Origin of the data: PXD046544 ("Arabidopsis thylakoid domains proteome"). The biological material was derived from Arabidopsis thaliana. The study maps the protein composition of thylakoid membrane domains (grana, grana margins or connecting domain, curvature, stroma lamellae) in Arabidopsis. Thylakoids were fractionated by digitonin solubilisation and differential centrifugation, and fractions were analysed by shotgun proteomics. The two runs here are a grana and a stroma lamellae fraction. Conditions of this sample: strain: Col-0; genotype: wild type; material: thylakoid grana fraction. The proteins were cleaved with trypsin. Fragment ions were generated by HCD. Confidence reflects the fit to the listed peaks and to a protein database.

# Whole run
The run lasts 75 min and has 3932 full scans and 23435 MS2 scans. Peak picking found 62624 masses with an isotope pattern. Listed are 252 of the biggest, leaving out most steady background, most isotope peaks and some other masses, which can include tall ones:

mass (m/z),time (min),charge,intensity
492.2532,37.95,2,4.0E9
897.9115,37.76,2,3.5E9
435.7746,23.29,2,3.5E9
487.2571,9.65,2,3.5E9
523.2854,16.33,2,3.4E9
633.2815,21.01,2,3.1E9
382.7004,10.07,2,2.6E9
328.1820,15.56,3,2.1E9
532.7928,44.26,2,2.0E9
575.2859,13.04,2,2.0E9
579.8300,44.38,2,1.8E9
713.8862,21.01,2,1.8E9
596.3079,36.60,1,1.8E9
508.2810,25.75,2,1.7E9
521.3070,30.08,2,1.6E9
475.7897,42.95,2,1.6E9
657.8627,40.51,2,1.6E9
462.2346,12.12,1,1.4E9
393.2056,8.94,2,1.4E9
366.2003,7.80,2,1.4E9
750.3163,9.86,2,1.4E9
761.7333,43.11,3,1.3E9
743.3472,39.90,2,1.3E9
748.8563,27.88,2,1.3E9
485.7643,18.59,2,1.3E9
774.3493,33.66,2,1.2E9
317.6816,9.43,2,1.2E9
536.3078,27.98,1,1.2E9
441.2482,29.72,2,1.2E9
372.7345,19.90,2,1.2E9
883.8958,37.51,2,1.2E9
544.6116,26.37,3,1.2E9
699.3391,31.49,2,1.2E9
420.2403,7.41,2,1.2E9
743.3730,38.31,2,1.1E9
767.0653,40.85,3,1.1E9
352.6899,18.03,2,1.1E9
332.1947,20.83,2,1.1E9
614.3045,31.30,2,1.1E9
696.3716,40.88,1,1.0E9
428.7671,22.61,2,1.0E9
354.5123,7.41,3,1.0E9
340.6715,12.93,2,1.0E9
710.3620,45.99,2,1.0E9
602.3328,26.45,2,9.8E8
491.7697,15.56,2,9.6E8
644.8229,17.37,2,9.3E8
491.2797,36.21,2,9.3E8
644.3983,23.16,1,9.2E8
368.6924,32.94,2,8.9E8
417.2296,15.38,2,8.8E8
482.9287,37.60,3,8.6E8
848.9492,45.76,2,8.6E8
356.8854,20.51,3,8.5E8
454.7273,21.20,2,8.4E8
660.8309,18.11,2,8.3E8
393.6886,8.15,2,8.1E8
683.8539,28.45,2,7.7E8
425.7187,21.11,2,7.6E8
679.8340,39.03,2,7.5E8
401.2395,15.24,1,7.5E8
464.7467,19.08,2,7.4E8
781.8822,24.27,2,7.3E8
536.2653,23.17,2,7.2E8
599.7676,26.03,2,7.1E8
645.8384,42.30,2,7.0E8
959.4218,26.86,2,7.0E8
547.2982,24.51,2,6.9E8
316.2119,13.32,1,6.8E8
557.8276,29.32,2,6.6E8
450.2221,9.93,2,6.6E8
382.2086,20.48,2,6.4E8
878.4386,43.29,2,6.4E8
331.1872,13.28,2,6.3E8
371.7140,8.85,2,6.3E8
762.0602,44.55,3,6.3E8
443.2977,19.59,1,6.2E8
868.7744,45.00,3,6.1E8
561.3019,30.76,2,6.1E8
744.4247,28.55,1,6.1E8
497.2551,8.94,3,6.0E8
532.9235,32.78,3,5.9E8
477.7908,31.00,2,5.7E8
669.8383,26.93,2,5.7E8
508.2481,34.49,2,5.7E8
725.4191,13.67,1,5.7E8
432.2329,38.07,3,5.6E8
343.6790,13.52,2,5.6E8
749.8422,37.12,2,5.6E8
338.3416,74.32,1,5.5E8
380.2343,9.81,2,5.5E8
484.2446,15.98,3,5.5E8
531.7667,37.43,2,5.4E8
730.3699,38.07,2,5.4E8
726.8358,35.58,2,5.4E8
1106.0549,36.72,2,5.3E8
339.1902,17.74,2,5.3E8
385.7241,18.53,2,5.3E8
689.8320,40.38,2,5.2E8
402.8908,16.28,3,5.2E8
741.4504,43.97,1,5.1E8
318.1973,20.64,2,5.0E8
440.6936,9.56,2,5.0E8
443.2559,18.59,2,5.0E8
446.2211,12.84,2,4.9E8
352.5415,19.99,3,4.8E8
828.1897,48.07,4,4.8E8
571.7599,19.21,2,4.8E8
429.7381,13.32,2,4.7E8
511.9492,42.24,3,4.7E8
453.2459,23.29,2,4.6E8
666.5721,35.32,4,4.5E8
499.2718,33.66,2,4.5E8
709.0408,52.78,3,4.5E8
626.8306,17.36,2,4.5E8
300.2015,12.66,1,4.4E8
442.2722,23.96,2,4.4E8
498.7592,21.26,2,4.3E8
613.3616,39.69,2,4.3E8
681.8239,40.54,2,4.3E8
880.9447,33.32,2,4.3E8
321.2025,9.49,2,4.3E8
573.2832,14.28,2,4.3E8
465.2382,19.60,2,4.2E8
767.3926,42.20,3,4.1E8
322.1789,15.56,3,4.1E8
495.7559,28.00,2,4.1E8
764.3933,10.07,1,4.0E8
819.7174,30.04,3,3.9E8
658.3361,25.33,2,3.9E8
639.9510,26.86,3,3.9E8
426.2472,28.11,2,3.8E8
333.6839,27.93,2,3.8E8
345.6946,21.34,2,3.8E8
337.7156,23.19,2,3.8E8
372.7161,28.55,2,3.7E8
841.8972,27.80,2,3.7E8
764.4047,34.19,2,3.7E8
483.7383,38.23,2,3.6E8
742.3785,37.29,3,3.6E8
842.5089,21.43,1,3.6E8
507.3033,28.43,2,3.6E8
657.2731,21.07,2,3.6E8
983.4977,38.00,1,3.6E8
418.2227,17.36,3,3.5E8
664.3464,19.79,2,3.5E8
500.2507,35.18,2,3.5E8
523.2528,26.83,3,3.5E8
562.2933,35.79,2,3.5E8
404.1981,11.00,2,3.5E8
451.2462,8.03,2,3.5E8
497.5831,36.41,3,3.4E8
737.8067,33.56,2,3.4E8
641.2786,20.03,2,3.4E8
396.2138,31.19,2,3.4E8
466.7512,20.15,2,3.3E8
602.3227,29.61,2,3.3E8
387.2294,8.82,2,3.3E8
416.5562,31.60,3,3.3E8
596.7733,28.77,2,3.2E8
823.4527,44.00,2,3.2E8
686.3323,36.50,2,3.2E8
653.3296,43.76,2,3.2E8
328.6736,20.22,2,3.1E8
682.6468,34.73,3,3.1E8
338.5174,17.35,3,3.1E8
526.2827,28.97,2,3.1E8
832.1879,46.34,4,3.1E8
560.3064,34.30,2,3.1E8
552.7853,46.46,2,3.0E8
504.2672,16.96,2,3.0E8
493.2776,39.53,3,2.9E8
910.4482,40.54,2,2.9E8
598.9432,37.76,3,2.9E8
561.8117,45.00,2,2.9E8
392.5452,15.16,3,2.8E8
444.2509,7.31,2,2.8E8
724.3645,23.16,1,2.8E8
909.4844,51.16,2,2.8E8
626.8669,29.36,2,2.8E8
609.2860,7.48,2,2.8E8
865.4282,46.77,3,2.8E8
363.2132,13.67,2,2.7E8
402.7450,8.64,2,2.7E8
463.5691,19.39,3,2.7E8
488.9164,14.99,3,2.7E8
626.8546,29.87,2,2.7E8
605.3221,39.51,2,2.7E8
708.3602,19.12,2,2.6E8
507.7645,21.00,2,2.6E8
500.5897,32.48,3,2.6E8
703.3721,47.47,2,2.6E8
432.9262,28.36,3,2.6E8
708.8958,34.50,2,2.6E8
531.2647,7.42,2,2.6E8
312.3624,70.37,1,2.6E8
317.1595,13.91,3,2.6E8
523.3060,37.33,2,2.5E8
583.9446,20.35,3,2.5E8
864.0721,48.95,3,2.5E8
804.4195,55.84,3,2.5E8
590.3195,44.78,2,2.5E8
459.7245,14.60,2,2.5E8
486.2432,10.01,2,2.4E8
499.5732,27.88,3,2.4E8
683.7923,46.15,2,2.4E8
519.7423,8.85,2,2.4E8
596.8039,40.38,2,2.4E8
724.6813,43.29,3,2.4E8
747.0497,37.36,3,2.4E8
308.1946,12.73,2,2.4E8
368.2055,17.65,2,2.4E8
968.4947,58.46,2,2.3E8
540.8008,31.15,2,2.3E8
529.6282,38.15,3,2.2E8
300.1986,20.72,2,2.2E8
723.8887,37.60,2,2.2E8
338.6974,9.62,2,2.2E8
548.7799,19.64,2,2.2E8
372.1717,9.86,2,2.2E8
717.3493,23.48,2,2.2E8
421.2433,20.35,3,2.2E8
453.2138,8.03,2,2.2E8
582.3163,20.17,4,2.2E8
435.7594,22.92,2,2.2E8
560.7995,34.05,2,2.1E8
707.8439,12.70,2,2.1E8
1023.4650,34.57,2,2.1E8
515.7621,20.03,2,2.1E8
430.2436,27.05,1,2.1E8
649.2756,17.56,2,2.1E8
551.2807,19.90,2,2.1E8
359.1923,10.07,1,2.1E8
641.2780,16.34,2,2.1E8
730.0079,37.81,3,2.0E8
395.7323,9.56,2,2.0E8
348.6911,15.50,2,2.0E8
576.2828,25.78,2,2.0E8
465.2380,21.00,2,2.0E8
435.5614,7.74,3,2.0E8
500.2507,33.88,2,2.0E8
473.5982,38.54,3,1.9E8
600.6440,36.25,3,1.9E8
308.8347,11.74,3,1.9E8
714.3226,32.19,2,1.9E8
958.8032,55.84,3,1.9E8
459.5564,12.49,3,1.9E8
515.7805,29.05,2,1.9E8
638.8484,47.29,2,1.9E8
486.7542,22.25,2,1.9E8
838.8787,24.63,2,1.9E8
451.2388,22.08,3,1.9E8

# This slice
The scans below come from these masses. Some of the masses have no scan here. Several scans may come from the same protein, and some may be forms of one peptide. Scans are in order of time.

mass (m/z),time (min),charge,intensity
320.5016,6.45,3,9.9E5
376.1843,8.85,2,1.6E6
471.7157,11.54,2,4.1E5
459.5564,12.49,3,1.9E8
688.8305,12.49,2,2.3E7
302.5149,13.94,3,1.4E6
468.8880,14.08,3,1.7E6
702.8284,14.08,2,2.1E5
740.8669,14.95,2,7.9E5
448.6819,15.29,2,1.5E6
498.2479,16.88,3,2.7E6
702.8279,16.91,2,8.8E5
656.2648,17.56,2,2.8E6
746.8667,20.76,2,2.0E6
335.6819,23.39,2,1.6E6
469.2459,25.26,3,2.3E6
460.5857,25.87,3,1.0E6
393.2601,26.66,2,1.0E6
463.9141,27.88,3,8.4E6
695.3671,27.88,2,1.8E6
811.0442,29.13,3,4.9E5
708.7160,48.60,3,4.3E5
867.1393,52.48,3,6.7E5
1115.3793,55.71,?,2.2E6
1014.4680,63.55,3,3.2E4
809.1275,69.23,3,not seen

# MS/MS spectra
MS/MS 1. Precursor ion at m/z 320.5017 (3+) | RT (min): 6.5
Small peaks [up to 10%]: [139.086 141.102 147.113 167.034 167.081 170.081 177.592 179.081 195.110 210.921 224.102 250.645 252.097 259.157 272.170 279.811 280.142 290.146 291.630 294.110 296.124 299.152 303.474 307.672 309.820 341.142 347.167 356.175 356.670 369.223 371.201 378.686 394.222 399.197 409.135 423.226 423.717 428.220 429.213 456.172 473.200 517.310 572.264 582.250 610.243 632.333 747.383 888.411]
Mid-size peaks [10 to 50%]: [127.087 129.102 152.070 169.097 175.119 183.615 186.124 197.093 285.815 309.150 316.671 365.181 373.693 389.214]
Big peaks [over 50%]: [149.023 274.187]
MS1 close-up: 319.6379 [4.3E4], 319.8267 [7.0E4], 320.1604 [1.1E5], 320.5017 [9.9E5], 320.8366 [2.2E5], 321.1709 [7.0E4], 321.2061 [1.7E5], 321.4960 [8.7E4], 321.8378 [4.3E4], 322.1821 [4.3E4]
Assigned peaks: 175.119 is y1, 186.124 is a2, 195.110 is y3²⁺, 197.093 is b2-NH3, 250.645 is y4-NH3²⁺, 259.157 is y4²⁺, 274.187 is y2, 316.671 is y5²⁺, 365.181 is y6-NH3²⁺, 371.201 is y3-H2O, 373.693 is y6²⁺, 389.214 is y3, 423.226 is y7²⁺, 473.200 is internal-NDKD, 517.310 is y4, 632.333 is y5
ID: NVNDKDVR [99%]

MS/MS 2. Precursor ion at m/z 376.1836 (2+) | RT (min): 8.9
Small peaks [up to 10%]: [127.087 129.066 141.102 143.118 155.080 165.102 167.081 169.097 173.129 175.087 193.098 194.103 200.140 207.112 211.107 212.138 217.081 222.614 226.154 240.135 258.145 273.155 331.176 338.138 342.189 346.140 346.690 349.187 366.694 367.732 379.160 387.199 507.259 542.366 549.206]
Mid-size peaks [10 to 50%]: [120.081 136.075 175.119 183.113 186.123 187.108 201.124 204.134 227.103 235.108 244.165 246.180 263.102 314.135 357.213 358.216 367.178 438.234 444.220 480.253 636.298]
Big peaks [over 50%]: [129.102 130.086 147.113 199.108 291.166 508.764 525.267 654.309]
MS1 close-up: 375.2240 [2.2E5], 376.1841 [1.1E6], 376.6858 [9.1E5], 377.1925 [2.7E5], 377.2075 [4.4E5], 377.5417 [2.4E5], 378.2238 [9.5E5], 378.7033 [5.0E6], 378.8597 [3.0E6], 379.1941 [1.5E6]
Assigned peaks: 120.081 is immonium F, 129.102 is y1-H2O, 130.086 is y1-NH3, 147.113 is y1, 186.123 is y2-H2O, 187.108 is y2-NH3, 199.108 is a2, 204.134 is y2, 207.112 is internal-SF-CO, 211.107 is y4-NH3²⁺, 217.081 is internal-ES, 227.103 is b2, 235.108 is internal-SF, 273.155 is y3-H2O, 291.166 is y3, 314.135 is b3, 367.178 is p-H2O²⁺, 379.160 is internal-SFSG, 438.234 is y4, 507.259 is y5-H2O, 525.267 is y5, 636.298 is y6-H2O, 654.309 is y6
ID: PESFSGK [99%]

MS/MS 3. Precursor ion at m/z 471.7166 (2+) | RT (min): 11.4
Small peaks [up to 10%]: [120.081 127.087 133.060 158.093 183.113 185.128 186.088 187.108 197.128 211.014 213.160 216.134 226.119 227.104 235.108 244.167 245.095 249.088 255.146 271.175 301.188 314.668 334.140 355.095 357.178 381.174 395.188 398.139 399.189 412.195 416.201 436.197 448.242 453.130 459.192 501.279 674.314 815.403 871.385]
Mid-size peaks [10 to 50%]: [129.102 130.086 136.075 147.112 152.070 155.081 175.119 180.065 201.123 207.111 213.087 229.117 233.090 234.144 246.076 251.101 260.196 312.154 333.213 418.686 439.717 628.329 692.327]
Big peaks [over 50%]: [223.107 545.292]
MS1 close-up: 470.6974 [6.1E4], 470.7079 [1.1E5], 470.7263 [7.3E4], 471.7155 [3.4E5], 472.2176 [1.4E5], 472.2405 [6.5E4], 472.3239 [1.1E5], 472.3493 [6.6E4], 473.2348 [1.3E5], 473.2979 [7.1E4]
Assigned peaks: 129.102 is y1-H2O, 130.086 is y1-NH3, 136.075 is immonium Y, 147.112 is y1, 207.111 is a2, 216.134 is y2-H2O, 234.144 is y2, 235.108 is b2, 312.154 is internal-PDV, 333.213 is y3, 398.139 is b3, 399.189 is internal-PDVS, 436.197 is y7²⁺, 448.242 is y4, 545.292 is y5, 871.385 is y7
ID: AYM[Dioxidation]PDVSK [90%]

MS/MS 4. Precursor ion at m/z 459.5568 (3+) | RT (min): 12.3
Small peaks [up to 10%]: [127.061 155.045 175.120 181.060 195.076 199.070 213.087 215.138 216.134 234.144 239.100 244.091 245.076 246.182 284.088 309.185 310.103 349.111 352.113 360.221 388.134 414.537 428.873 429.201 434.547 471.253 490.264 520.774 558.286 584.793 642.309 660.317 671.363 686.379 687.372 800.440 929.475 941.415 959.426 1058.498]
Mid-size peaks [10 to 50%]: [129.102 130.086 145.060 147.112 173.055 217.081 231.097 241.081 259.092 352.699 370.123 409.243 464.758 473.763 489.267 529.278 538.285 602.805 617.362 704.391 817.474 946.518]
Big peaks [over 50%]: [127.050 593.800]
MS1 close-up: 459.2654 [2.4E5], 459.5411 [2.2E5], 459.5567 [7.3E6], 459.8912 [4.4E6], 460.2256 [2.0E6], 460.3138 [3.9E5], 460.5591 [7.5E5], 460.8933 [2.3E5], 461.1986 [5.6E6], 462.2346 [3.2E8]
Assigned peaks: 129.102 is y1-H2O, 130.086 is y1-NH3, 145.060 is a2, 147.112 is y1, 155.045 is b2-H2O, 173.055 is b2, 216.134 is internal-SK, 217.081 is internal-DE-CO, 231.097 is internal-EE-CO, 241.081 is internal-EE-H2O, 244.091 is internal-EN, 245.076 is internal-DE, 246.182 is y2, 259.092 is internal-EE, 284.088 is b3-H2O, 309.185 is y5²⁺, 352.699 is y6²⁺, 360.221 is y3, 370.123 is internal-EEE-H2O, 388.134 is internal-EEE, 409.243 is y7²⁺, 464.758 is y8-H2O²⁺, 471.253 is y4-H2O, 473.763 is y8²⁺, 489.267 is y4, 529.278 is y9-H2O²⁺, 538.285 is y9²⁺, 593.800 is y10-H2O²⁺, 602.805 is y10²⁺, 617.362 is y5, 660.317 is y11²⁺, 686.379 is y6-H2O, 687.372 is y6-NH3, 704.391 is y6, 800.440 is y7-NH3, 817.474 is y7, 946.518 is y8
ID: GDEEELSKENVK [99%]

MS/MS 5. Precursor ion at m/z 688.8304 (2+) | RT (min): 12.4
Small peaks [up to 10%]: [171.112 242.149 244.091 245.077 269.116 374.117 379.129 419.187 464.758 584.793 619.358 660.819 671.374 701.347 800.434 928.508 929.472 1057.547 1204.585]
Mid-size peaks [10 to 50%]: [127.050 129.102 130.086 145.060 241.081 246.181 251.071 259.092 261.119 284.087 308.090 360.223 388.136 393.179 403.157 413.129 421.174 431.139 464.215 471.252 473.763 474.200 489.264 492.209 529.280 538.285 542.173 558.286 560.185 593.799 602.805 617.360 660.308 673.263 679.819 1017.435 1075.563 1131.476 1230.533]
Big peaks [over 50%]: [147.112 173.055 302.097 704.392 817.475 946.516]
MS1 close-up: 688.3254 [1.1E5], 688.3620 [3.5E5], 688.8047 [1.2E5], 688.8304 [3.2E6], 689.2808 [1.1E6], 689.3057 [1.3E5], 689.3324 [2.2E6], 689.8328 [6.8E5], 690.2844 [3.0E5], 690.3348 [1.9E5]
Same neutral mass as scan 4, in a different charge state and at about the same time. Recurring here: that scan's y4, y5, y6, y7, y8, y8²⁺, y9²⁺ and y10²⁺.
Assigned peaks: 129.102 is y1-H2O, 130.086 is y1-NH3, 145.060 is a2, 147.112 is y1, 173.055 is b2, 241.081 is internal-EE-H2O, 244.091 is internal-EN, 245.077 is internal-DE, 246.181 is y2, 259.092 is internal-EE, 284.087 is b3-H2O, 302.097 is b3, 360.223 is y3, 374.117 is internal-DEE, 388.136 is internal-EEE, 413.129 is b4-H2O, 431.139 is b4, 464.758 is y8-H2O²⁺, 471.252 is y4-H2O, 473.763 is y8²⁺, 489.264 is y4, 529.280 is y9-H2O²⁺, 538.285 is y9²⁺, 542.173 is b5-H2O, 560.185 is b5, 593.799 is y10-H2O²⁺, 602.805 is y10²⁺, 617.360 is y5, 673.263 is b6, 679.819 is p-H2O²⁺, 704.392 is y6, 817.475 is y7, 928.508 is y8-H2O, 946.516 is y8, 1017.435 is b9, 1057.547 is y9-H2O, 1075.563 is y9, 1131.476 is b10
ID: GDEEELSKENVK [99%]

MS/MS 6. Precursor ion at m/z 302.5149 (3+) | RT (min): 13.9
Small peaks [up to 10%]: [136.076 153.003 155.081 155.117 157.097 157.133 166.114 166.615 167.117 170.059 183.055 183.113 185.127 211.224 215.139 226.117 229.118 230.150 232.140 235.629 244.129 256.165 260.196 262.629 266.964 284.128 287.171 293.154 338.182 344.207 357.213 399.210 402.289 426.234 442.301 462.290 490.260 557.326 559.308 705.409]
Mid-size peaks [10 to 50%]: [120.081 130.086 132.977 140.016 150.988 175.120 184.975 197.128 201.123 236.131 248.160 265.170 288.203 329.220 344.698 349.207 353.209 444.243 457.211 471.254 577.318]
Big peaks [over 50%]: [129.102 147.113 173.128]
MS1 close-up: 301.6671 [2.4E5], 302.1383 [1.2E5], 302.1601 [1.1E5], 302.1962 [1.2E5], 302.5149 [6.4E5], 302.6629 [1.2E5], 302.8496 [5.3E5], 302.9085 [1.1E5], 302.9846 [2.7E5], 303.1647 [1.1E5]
Assigned peaks: 129.102 is y1-H2O, 130.086 is y1-NH3, 147.113 is y1, 173.128 is a2, 183.113 is b2-H2O, 197.128 is internal-LT-H2O, 201.123 is b2, 215.139 is internal-LT, 229.118 is internal-DL, 230.150 is y2-H2O, 244.129 is internal-KD, 248.160 is y2, 329.220 is b3, 344.207 is y6-H2O²⁺, 344.698 is y6-NH3²⁺, 349.207 is y3, 353.209 is y6²⁺, 357.213 is internal-LKD, 426.234 is b4-H2O, 444.243 is b4, 462.290 is y4, 557.326 is b5, 559.308 is y5-H2O, 577.318 is y5, 705.409 is y6
ID: SLKDLTTK [99%]

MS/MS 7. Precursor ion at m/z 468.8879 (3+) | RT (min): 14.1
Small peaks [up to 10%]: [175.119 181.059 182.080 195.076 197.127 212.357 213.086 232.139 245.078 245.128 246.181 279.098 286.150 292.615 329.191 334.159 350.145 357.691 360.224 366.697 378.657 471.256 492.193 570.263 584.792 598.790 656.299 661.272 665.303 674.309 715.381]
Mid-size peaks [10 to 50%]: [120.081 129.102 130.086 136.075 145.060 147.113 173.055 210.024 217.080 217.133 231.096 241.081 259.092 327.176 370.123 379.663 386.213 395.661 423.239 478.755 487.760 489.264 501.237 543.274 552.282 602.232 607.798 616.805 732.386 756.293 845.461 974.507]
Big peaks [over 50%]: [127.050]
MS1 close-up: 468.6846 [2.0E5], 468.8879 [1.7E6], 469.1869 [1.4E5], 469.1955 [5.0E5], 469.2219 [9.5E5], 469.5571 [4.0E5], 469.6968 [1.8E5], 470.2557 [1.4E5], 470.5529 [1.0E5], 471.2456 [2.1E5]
Relative to scan 4, this peptide measures about 27.99 Da heavier. Recurring here: that scan's b2, y1, y2, y3 and y4. Shifted by that mass, divided by the ion's charge: scan 4's y6 to 732.386, y6²⁺ to 366.697, y7²⁺ to 423.239, y8 to 974.507, y8²⁺ to 487.760.
Assigned peaks: 129.102 is y1-H2O, 130.086 is y1-NH3, 145.060 is a2, 147.113 is y1, 173.055 is b2, 217.080 is internal-DE-CO, 231.096 is internal-EE-CO, 241.081 is internal-EE-H2O, 245.078 is internal-DE, 246.181 is y2, 259.092 is internal-EE, 357.691 is y6-H2O²⁺, 360.224 is y3, 366.697 is y6²⁺, 423.239 is y7²⁺, 471.256 is y4-H2O, 478.755 is y8-H2O²⁺, 487.760 is y8²⁺, 489.264 is y4, 543.274 is y9-H2O²⁺, 552.282 is y9²⁺, 607.798 is y10-H2O²⁺, 616.805 is y10²⁺, 674.309 is y11²⁺, 732.386 is y6, 974.507 is y8
ID: GDEEELS[Formyl]KENVK [90%]

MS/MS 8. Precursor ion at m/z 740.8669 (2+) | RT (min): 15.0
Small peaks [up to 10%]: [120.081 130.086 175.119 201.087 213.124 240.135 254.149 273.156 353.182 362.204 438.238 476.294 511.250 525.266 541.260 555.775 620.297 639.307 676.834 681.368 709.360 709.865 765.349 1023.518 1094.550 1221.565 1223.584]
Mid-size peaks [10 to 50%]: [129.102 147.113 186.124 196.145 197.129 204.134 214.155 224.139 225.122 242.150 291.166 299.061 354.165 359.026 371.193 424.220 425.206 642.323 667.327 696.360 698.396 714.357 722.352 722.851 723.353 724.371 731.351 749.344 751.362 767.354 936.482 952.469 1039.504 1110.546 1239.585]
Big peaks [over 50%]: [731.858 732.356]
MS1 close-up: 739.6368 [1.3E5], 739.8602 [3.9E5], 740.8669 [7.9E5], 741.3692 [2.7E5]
Relative to scan 2, this peptide measures about 729.37 Da heavier. The peaks in common include that scan's y1, y2, y3, y4 and y5.
Assigned peaks: 120.081 is immonium F, 129.102 is y1-H2O, 130.086 is y1-NH3, 147.113 is y1, 186.124 is y2-H2O, 201.087 is internal-EA, 204.134 is y2, 214.155 is a2, 224.139 is b2-H2O, 225.122 is b2-NH3, 242.150 is b2, 273.156 is y3-H2O, 291.166 is y3, 353.182 is b3-H2O, 354.165 is b3-NH3, 371.193 is b3, 424.220 is b4-H2O, 425.206 is b4-NH3, 438.238 is y4, 511.250 is b5-H2O, 525.266 is y5, 555.775 is y11²⁺, 620.297 is y12²⁺, 639.307 is b12²⁺, 676.834 is y13²⁺, 731.858 is p-H2O²⁺, 732.356 is p-NH3²⁺, 749.344 is y7-H2O, 767.354 is y7, 952.469 is y9, 1039.504 is y10, 1110.546 is y11, 1221.565 is y12-H2O, 1239.585 is y12
ID: QLEASGKP[Oxidation]ESFSGK [70%]

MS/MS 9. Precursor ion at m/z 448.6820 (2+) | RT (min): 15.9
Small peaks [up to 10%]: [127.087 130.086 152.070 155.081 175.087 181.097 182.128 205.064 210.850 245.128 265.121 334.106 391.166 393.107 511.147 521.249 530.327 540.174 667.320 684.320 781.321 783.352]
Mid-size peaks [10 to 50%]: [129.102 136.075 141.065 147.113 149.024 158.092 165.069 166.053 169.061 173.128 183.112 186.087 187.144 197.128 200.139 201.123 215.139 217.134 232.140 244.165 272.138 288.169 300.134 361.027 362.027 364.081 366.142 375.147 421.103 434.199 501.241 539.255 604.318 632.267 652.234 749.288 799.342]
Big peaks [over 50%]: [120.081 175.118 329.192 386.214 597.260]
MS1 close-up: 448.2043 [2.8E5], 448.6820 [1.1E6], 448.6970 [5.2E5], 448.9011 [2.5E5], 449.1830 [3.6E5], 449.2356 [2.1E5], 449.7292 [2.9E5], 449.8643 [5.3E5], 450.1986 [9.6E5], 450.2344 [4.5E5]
Assigned peaks: nothing assigned
ID: no confident match

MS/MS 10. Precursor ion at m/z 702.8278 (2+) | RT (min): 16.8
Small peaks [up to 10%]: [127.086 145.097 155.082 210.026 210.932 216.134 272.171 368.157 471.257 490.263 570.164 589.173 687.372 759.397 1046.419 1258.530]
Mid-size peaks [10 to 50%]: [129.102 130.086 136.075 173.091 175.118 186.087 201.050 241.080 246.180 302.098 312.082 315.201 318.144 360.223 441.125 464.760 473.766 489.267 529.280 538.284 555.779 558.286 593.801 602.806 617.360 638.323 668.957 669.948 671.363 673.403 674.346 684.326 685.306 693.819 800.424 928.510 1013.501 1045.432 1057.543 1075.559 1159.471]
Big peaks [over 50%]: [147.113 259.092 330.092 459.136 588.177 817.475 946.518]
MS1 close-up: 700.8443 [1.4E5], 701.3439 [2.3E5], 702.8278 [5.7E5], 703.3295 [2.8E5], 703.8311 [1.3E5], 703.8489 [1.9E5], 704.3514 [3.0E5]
Same neutral mass as scan 7, at another charge, but 3 min later. A modification may sit on another residue here, which would move the fragments between the two sites. The peaks in common include that scan's y1, y2, y3 and y4.
Assigned peaks: 129.102 is y1-H2O, 130.086 is y1-NH3, 147.113 is y1, 201.050 is b2, 216.134 is internal-SK, 241.080 is internal-EE-H2O, 246.180 is y2, 259.092 is internal-EE, 302.098 is a3, 312.082 is b3-H2O, 330.092 is b3, 360.223 is y3, 441.125 is b4-H2O, 459.136 is b4, 464.760 is y8-H2O²⁺, 471.257 is y4-H2O, 473.766 is y8²⁺, 489.267 is y4, 529.280 is y9-H2O²⁺, 538.284 is y9²⁺, 570.164 is b5-H2O, 588.177 is b5, 593.801 is y10-H2O²⁺, 602.806 is y10²⁺, 617.360 is y5, 687.372 is y6-NH3, 693.819 is p-H2O²⁺, 817.475 is y7, 928.510 is y8-H2O, 946.518 is y8, 1045.432 is b9, 1057.543 is y9-H2O, 1075.559 is y9, 1159.471 is b10, 1258.530 is b11
ID: [Formyl]-GDEEELSKENVK [85%]

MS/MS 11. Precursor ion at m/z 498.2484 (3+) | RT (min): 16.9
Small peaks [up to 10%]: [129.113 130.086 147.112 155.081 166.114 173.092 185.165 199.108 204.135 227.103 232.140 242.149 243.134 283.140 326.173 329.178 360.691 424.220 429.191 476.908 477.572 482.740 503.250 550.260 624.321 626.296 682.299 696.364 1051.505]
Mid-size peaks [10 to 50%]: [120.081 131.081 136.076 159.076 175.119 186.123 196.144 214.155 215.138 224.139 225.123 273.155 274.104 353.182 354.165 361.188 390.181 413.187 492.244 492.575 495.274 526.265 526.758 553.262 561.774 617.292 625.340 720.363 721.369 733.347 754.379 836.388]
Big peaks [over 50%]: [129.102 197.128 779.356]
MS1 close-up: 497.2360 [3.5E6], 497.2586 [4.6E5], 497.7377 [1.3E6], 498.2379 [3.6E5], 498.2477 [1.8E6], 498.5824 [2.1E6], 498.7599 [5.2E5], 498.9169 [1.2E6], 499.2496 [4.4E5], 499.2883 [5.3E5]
Assigned peaks: 120.081 is immonium F, 129.102 is y1-H2O, 130.086 is y1-NH3, 131.081 is internal-AS-CO, 147.112 is y1, 159.076 is internal-AS, 186.123 is y2-H2O, 199.108 is internal-PE-CO, 204.135 is y2, 214.155 is a2, 215.138 is internal-LE-CO, 224.139 is b2-H2O, 225.123 is b2-NH3, 227.103 is internal-PE, 242.149 is b2, 243.134 is internal-LE, 273.155 is y3-H2O, 353.182 is b3-H2O, 354.165 is b3-NH3, 390.181 is y7²⁺, 424.220 is b4-H2O, 482.740 is y9²⁺, 492.244 is p-H2O³⁺, 492.575 is p-NH3³⁺, 553.262 is y5, 561.774 is y11²⁺, 617.292 is y12-H2O²⁺, 626.296 is y12²⁺, 682.299 is y6, 696.364 is b7-H2O, 779.356 is y7, 1051.505 is y10
ID: QLEASGKPES[Formyl]FSGK [75%]; alternatively QLEASGKPESFS[Formyl]GK [15%]
The doubt is over which residue is modified.

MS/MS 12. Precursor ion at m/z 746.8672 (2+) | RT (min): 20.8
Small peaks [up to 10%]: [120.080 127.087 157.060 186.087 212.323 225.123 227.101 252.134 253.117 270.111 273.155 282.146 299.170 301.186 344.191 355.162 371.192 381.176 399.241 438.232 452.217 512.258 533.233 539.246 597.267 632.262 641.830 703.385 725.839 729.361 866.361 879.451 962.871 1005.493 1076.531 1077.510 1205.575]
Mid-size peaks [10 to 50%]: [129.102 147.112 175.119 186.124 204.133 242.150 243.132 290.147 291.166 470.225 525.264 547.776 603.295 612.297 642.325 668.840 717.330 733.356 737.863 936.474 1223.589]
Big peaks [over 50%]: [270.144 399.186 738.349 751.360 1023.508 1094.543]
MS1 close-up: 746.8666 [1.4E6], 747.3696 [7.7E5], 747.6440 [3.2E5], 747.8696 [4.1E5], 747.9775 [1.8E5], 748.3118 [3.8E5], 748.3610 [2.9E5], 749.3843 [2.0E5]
Against scan 2, this peptide measures about 741.37 Da heavier. Recurring here: that scan's y1, y2, y3, y4 and y5.
Assigned peaks: 120.080 is immonium F, 129.102 is y1-H2O, 147.112 is y1, 157.060 is b1, 186.124 is y2-H2O, 204.133 is y2, 225.123 is internal-LE-H2O, 227.101 is internal-PE, 242.150 is a2, 243.132 is internal-LE, 252.134 is b2-H2O, 253.117 is b2-NH3, 270.144 is b2, 273.155 is y3-H2O, 291.166 is y3, 344.191 is internal-ASGK, 371.192 is a3, 381.176 is b3-H2O, 399.186 is b3, 438.232 is y4, 452.217 is b4-H2O, 470.225 is b4, 512.258 is y10²⁺, 525.264 is y5, 539.246 is b5-H2O, 547.776 is y11²⁺, 603.295 is y12-H2O²⁺, 612.297 is y12²⁺, 668.840 is y13²⁺, 733.356 is y7-H2O, 737.863 is p-H2O²⁺, 738.349 is p-NH3²⁺, 751.360 is y7, 879.451 is y8, 936.474 is y9, 1005.493 is y10-H2O, 1023.508 is y10, 1076.531 is y11-H2O, 1077.510 is y11-NH3, 1094.543 is y11, 1205.575 is y12-H2O, 1223.589 is y12
ID: [Formyl]-QLEASGKPESFSGK [85%]

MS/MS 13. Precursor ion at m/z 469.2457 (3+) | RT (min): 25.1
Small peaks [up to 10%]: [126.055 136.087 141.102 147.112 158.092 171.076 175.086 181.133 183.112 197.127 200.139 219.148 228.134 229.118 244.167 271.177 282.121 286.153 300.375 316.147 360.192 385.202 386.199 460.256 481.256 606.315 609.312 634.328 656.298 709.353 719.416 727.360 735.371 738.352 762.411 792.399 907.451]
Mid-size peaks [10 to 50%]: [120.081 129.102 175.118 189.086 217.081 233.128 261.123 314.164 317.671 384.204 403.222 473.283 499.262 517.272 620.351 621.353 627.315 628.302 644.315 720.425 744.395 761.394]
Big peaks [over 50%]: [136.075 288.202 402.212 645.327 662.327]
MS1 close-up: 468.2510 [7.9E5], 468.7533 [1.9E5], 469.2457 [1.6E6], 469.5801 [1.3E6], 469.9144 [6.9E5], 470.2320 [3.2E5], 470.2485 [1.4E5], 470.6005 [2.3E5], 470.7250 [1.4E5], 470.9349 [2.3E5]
Assigned peaks: 136.075 is immonium Y, 158.092 is y1-NH3, 175.118 is y1, 183.112 is b2-NH3, 200.139 is b2, 228.134 is internal-VQ, 229.118 is internal-DL, 233.128 is internal-PY-CO, 261.123 is internal-PY, 271.177 is y2-NH3, 288.202 is y2, 314.164 is y5-H2O²⁺, 360.192 is internal-PYV, 384.204 is b3-H2O, 386.199 is y3-NH3, 402.212 is b3, 481.256 is b4-H2O, 499.262 is b4, 517.272 is y4, 627.315 is y5-H2O, 628.302 is y5-NH3, 634.328 is a5, 644.315 is b5-H2O, 645.327 is y5, 662.327 is b5, 744.395 is y6, 761.394 is b6, 907.451 is y7
ID: KAW[Oxidation]PYVQNDLR [75%]

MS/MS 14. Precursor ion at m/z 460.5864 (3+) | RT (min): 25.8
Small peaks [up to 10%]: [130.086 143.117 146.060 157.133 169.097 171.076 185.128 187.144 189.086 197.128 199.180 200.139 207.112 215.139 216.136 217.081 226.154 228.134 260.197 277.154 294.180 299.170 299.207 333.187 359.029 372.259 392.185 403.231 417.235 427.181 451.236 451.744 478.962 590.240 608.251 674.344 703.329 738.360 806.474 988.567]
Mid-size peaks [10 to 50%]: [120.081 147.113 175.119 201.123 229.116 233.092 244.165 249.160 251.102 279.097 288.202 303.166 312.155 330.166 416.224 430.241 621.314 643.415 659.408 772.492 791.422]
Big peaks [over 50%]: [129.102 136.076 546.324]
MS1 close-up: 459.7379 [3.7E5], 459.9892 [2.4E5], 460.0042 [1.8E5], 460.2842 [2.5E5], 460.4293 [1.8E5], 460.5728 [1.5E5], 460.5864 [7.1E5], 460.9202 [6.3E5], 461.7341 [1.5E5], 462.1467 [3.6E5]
Assigned peaks: 129.102 is y1-H2O, 130.086 is y1-NH3, 136.076 is immonium Y, 147.113 is y1, 187.144 is internal-TI-CO, 189.086 is internal-N[Deamidated]T-CO, 197.128 is internal-TI-H2O, 201.123 is internal-IS, 215.139 is internal-TI, 217.081 is internal-N[Deamidated]T, 226.154 is y2-H2O, 244.165 is y2, 251.102 is a2, 279.097 is b2, 303.166 is internal-SSK, 312.155 is internal-LN[Deamidated]T-H2O, 330.166 is internal-LN[Deamidated]T, 372.259 is y3, 392.185 is b3, 546.324 is y5, 590.240 is b5-H2O, 608.251 is b5, 659.408 is y6, 703.329 is b6-H2O, 772.492 is y7, 988.567 is y9
ID: YDLN[Deamidated]TIISSKPK [95%]

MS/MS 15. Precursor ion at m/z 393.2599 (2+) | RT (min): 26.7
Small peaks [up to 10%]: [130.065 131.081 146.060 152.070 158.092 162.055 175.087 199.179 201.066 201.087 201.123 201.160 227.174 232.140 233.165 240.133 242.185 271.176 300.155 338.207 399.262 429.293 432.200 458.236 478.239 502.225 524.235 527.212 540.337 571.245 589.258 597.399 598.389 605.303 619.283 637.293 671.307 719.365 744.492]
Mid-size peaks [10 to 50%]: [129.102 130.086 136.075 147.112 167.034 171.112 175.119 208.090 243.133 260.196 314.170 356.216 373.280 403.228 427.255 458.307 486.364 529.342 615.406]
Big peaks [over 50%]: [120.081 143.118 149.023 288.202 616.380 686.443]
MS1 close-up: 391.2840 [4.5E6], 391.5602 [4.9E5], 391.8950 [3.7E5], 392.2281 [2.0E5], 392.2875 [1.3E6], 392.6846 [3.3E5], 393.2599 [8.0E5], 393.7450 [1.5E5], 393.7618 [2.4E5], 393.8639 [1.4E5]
Assigned peaks: 129.102 is y1-H2O, 130.086 is y1-NH3, 143.118 is a2, 147.112 is y1, 171.112 is b2, 242.185 is y2-H2O, 260.196 is y2, 300.155 is b3, 314.170 is internal-AEL, 338.207 is internal-ELL-H2O, 356.216 is internal-ELL, 373.280 is y3, 427.255 is internal-AELL, 486.364 is y4, 597.399 is y5-H2O, 615.406 is y5, 686.443 is y6
ID: VAELLIK [99%]

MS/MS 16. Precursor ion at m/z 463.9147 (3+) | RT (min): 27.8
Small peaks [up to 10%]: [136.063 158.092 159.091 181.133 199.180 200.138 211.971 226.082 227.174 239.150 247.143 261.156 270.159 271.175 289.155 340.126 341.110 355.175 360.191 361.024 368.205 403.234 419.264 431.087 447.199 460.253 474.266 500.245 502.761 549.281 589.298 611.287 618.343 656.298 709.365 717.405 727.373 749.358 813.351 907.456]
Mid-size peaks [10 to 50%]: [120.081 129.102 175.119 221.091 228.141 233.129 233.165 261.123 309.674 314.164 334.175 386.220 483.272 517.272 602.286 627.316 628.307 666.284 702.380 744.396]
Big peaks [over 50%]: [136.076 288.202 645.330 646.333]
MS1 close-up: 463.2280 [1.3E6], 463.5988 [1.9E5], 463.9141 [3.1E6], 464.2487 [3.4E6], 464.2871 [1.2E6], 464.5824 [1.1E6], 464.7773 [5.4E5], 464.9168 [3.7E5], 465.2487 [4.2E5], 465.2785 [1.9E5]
Assigned peaks: 136.076 is immonium Y, 158.092 is y1-NH3, 159.091 is immonium W, 175.119 is y1, 200.138 is b2, 233.129 is internal-PY-CO, 261.123 is internal-PY, 271.175 is y2-NH3, 288.202 is y2, 314.164 is y5-H2O²⁺, 355.175 is internal-AWP, 360.191 is internal-PYV, 368.205 is b3-H2O, 386.220 is b3, 403.234 is y3, 447.199 is internal-WPY, 483.272 is b4, 500.245 is y4-NH3, 502.761 is y8²⁺, 517.272 is y4, 618.343 is a5, 627.316 is y5-H2O, 628.307 is y5-NH3, 645.330 is y5, 646.333 is b5, 727.373 is y6-NH3, 744.396 is y6, 907.456 is y7
ID: KAWPYVQNDLR [99%]

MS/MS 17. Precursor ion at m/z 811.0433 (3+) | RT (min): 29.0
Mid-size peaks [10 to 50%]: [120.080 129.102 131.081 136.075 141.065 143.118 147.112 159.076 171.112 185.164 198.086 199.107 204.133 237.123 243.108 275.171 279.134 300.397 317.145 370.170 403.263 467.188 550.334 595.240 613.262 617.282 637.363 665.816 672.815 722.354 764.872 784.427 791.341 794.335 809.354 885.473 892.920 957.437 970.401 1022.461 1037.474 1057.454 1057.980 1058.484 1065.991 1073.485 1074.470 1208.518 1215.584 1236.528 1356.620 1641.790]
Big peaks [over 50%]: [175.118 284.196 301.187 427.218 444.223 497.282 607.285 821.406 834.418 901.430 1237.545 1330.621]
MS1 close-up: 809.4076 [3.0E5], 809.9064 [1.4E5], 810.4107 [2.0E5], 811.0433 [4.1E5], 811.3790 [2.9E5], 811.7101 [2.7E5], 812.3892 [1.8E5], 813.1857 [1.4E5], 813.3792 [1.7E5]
Assigned peaks: 120.080 is immonium F, 129.102 is y1-H2O, 131.081 is a2, 141.065 is b2-H2O, 147.112 is y1, 159.076 is b2, 171.112 is internal-PT-CO, 198.086 is b3-H2O, 199.107 is internal-PT, 204.133 is y2, 243.108 is internal-NQ, 275.171 is y3, 317.145 is b4, 370.170 is b5-H2O, 403.263 is y4, 427.218 is internal-PTID, 550.334 is y5, 613.262 is b7-NH3, 637.363 is y6, 665.816 is y13²⁺, 722.354 is y14²⁺, 784.427 is y7, 821.406 is y16²⁺, 885.473 is y8, 892.920 is y17-NH3²⁺, 901.430 is y17²⁺, 970.401 is b10-H2O, 1022.461 is y19²⁺, 1057.980 is y20²⁺, 1058.484 is y20²⁺ iso1, 1215.584 is y12, 1330.621 is y13, 1641.790 is y16
ID: GTGTANQC[Carbamidomethyl]PTIDGGSETFSFKAGK [99%]

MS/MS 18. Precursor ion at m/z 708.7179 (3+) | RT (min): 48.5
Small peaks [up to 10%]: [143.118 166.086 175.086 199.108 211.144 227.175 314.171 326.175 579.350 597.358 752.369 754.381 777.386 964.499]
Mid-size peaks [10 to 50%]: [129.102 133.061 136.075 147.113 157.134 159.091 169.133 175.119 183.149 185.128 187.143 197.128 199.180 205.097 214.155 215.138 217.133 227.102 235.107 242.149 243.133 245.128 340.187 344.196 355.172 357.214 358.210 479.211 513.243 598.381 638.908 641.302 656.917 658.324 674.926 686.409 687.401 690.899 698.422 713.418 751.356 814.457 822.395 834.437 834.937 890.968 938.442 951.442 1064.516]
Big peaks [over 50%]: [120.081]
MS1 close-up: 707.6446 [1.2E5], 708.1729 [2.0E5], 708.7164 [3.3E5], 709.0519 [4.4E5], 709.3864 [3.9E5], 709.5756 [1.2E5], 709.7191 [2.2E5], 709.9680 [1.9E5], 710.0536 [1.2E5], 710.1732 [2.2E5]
Assigned peaks: 120.081 is immonium F, 166.086 is y1, 169.133 is a2, 197.128 is b2, 235.107 is y2-H2O, 314.171 is internal-LEA, 344.196 is b3, 358.210 is internal-PFL, 479.211 is y4, 687.401 is b12²⁺, 751.356 is y7, 814.457 is b15-H2O²⁺, 822.395 is y8, 834.437 is y15²⁺, 834.937 is y15²⁺ iso1, 890.968 is y16²⁺, 951.442 is y9, 964.499 is y17²⁺, 1064.516 is y10
ID: VPFLFTVKQLEASGKPESF [99%]

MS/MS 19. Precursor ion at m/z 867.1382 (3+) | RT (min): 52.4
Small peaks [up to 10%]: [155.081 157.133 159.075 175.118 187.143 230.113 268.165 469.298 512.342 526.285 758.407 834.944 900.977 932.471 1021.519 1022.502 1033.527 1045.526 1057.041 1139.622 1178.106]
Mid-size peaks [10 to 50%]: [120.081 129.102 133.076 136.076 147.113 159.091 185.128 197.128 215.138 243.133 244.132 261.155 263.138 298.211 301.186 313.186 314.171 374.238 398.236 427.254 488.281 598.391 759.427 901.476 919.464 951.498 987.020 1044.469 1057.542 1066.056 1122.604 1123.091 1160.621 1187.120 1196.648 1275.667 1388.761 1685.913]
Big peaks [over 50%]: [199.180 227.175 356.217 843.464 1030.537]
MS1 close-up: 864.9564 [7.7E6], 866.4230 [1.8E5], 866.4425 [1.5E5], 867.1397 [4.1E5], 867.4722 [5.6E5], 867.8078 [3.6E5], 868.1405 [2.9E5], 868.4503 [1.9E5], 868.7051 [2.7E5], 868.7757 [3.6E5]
Assigned peaks: 129.102 is y1-H2O, 147.113 is y1, 157.133 is internal-LA-CO, 159.075 is internal-AS, 185.128 is internal-LA, 199.180 is a2, 215.138 is internal-LE-CO, 227.175 is b2, 230.113 is internal-ASA, 243.133 is internal-LE, 244.132 is y2-NH3, 261.155 is y2, 301.186 is y5²⁺, 314.171 is internal-ELA, 356.217 is b3, 374.238 is y3, 427.254 is internal-LELA, 469.298 is b4, 488.281 is y4, 526.285 is internal-PTVLD, 759.427 is y7, 834.944 is y15-NH3²⁺, 843.464 is y15²⁺, 900.977 is y16²⁺, 901.476 is y16²⁺ iso1, 919.464 is y8, 951.498 is y17²⁺, 987.020 is y18²⁺, 1030.537 is y19²⁺, 1057.041 is y20-H2O²⁺, 1057.542 is y20-NH3²⁺, 1066.056 is y20²⁺, 1122.604 is y21²⁺, 1178.106 is y22-H2O²⁺, 1187.120 is y22²⁺, 1275.667 is y11, 1388.761 is y12, 1685.913 is y15
ID: LLELASATDPTVLDKLC[Carbamidomethyl]ASLNINK [99%]

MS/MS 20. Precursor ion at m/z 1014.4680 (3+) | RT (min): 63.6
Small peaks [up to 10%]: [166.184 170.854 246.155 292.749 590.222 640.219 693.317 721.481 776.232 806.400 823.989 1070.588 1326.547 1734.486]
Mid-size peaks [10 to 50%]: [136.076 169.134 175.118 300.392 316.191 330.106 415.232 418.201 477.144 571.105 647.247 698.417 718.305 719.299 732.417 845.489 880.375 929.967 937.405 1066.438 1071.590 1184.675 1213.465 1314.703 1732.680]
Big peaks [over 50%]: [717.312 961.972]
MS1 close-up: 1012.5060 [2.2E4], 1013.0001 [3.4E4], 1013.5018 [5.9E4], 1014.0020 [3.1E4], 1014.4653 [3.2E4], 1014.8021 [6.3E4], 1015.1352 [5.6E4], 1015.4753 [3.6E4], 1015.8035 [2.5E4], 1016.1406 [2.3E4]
Assigned peaks: 136.076 is immonium Y, 175.118 is y1, 415.232 is internal-PVFA, 418.201 is y3, 693.317 is b6, 717.312 is y6, 719.299 is y12-NH3²⁺, 806.400 is b7, 880.375 is y7, 937.405 is y8, 1066.438 is y9, 1213.465 is y10, 1326.547 is y11, 1732.680 is y14
ID: YDPVFALGFVTVYDQLM[Oxidation]EGYPSDQDR [90%]

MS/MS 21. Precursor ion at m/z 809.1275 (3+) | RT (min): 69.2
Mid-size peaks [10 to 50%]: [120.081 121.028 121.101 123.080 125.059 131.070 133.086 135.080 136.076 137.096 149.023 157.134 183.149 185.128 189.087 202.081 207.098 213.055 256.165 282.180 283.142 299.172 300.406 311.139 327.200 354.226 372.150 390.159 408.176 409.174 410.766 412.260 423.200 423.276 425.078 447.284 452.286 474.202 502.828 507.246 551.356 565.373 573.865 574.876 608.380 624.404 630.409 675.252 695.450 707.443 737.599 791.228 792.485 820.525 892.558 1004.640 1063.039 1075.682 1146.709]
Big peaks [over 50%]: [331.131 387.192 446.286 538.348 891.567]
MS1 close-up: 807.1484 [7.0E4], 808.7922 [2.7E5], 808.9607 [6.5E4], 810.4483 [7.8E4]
Assigned peaks: 120.081 is immonium F, 136.076 is immonium Y, 157.134 is a2, 185.128 is b2, 189.087 is y2-H2O, 207.098 is y2, 256.165 is internal-VGV, 282.180 is b3, 327.200 is internal-AVGV, 390.159 is y4-H2O, 408.176 is y4, 452.286 is b5, 474.202 is internal-YFY, 507.246 is y5, 551.356 is internal-PIGIAV, 565.373 is b6, 792.485 is b9, 891.567 is b10, 1004.640 is b11, 1075.682 is b12
ID: ALPIGIAVGVLALAALYFYVNSTS at M+2 [90%]

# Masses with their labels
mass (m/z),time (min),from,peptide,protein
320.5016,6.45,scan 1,NVNDKDVR,Rubredoxin-like domain-containing protein (A0A178UGM8)
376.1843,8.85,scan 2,PESFSGK,PSBO2
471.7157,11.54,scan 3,AYM[Dioxidation]PDVSK,Rubredoxin-like domain-containing protein (A0A178UGM8)
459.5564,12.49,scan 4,GDEEELSKENVK,PSBO2
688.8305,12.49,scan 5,GDEEELSKENVK,PSBO2
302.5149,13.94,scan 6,SLKDLTTK,PSBQ1
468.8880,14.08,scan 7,GDEEELS[Formyl]KENVK,PSBO2
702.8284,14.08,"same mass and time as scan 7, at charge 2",GDEEELS[Formyl]KENVK,PSBO2
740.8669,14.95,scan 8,QLEASGKP[Oxidation]ESFSGK (uncertain),"PSBO2, if the peptide is right"
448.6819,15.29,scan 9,unknown,-
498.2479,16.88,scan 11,QLEASGKPES[Formyl]FSGK (site uncertain),PSBO2
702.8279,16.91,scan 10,[Formyl]-GDEEELSKENVK,PSBO2
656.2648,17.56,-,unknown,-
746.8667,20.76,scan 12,[Formyl]-QLEASGKPESFSGK,PSBO2
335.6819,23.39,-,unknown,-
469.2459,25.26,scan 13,KAW[Oxidation]PYVQNDLR (uncertain),"PSBQ1 (or a close relative), if the peptide is right"
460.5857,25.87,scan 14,YDLN[Deamidated]TIISSKPK,PSBQ1
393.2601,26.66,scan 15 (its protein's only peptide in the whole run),VAELLIK,STR4A (or a close relative) (rests on one peptide)
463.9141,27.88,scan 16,KAWPYVQNDLR,PSBQ1 (or a close relative)
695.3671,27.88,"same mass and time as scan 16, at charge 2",KAWPYVQNDLR,PSBQ1 (or a close relative)
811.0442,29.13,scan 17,GTGTANQC[Carbamidomethyl]PTIDGGSETFSFKAGK,PSBO2
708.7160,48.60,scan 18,VPFLFTVKQLEASGKPESF,PSBO2
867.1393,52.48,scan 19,LLELASATDPTVLDKLC[Carbamidomethyl]ASLNINK,THF1
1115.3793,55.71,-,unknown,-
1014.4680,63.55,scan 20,YDPVFALGFVTVYDQLM[Oxidation]EGYPSDQDR,THF1
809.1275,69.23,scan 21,ALPIGIAVGVLALAALYFYVNSTS at M+2,Rubredoxin-like domain-containing protein (A0A178UGM8)

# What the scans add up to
- Scans 1, 3 and 21: 3 peptides of Rubredoxin-like domain-containing protein (At5g51010, A0A178UGM8). These scans cover residues 100-115 and 131-154 of its 154 residues.
- Scans 2, 4, 5, 7, 10, 11, 12, 17 and 18: 5 peptides of Oxygen-evolving enhancer protein 1-2, chloroplastic (PSBO2, Q9S841). These scans cover residues 106-129, 208-229 and 264-275 of its 331 residues. Scan 8 may belong here too.
- Scans 6, 14 and 16: 3 peptides of Oxygen-evolving enhancer protein 3-1, chloroplastic (PSBQ1, Q9XFT3). These scans cover residues 144-154, 162-173 and 178-185 of its 224 residues. 1 of the peptides could also come from a close relative. Scan 13 may belong here too.
- Scans 19 and 20: 2 peptides of Protein THYLAKOID FORMATION 1, chloroplastic (THF1, Q9SKT0). These scans cover residues 108-133 and 210-233 of its 300 residues.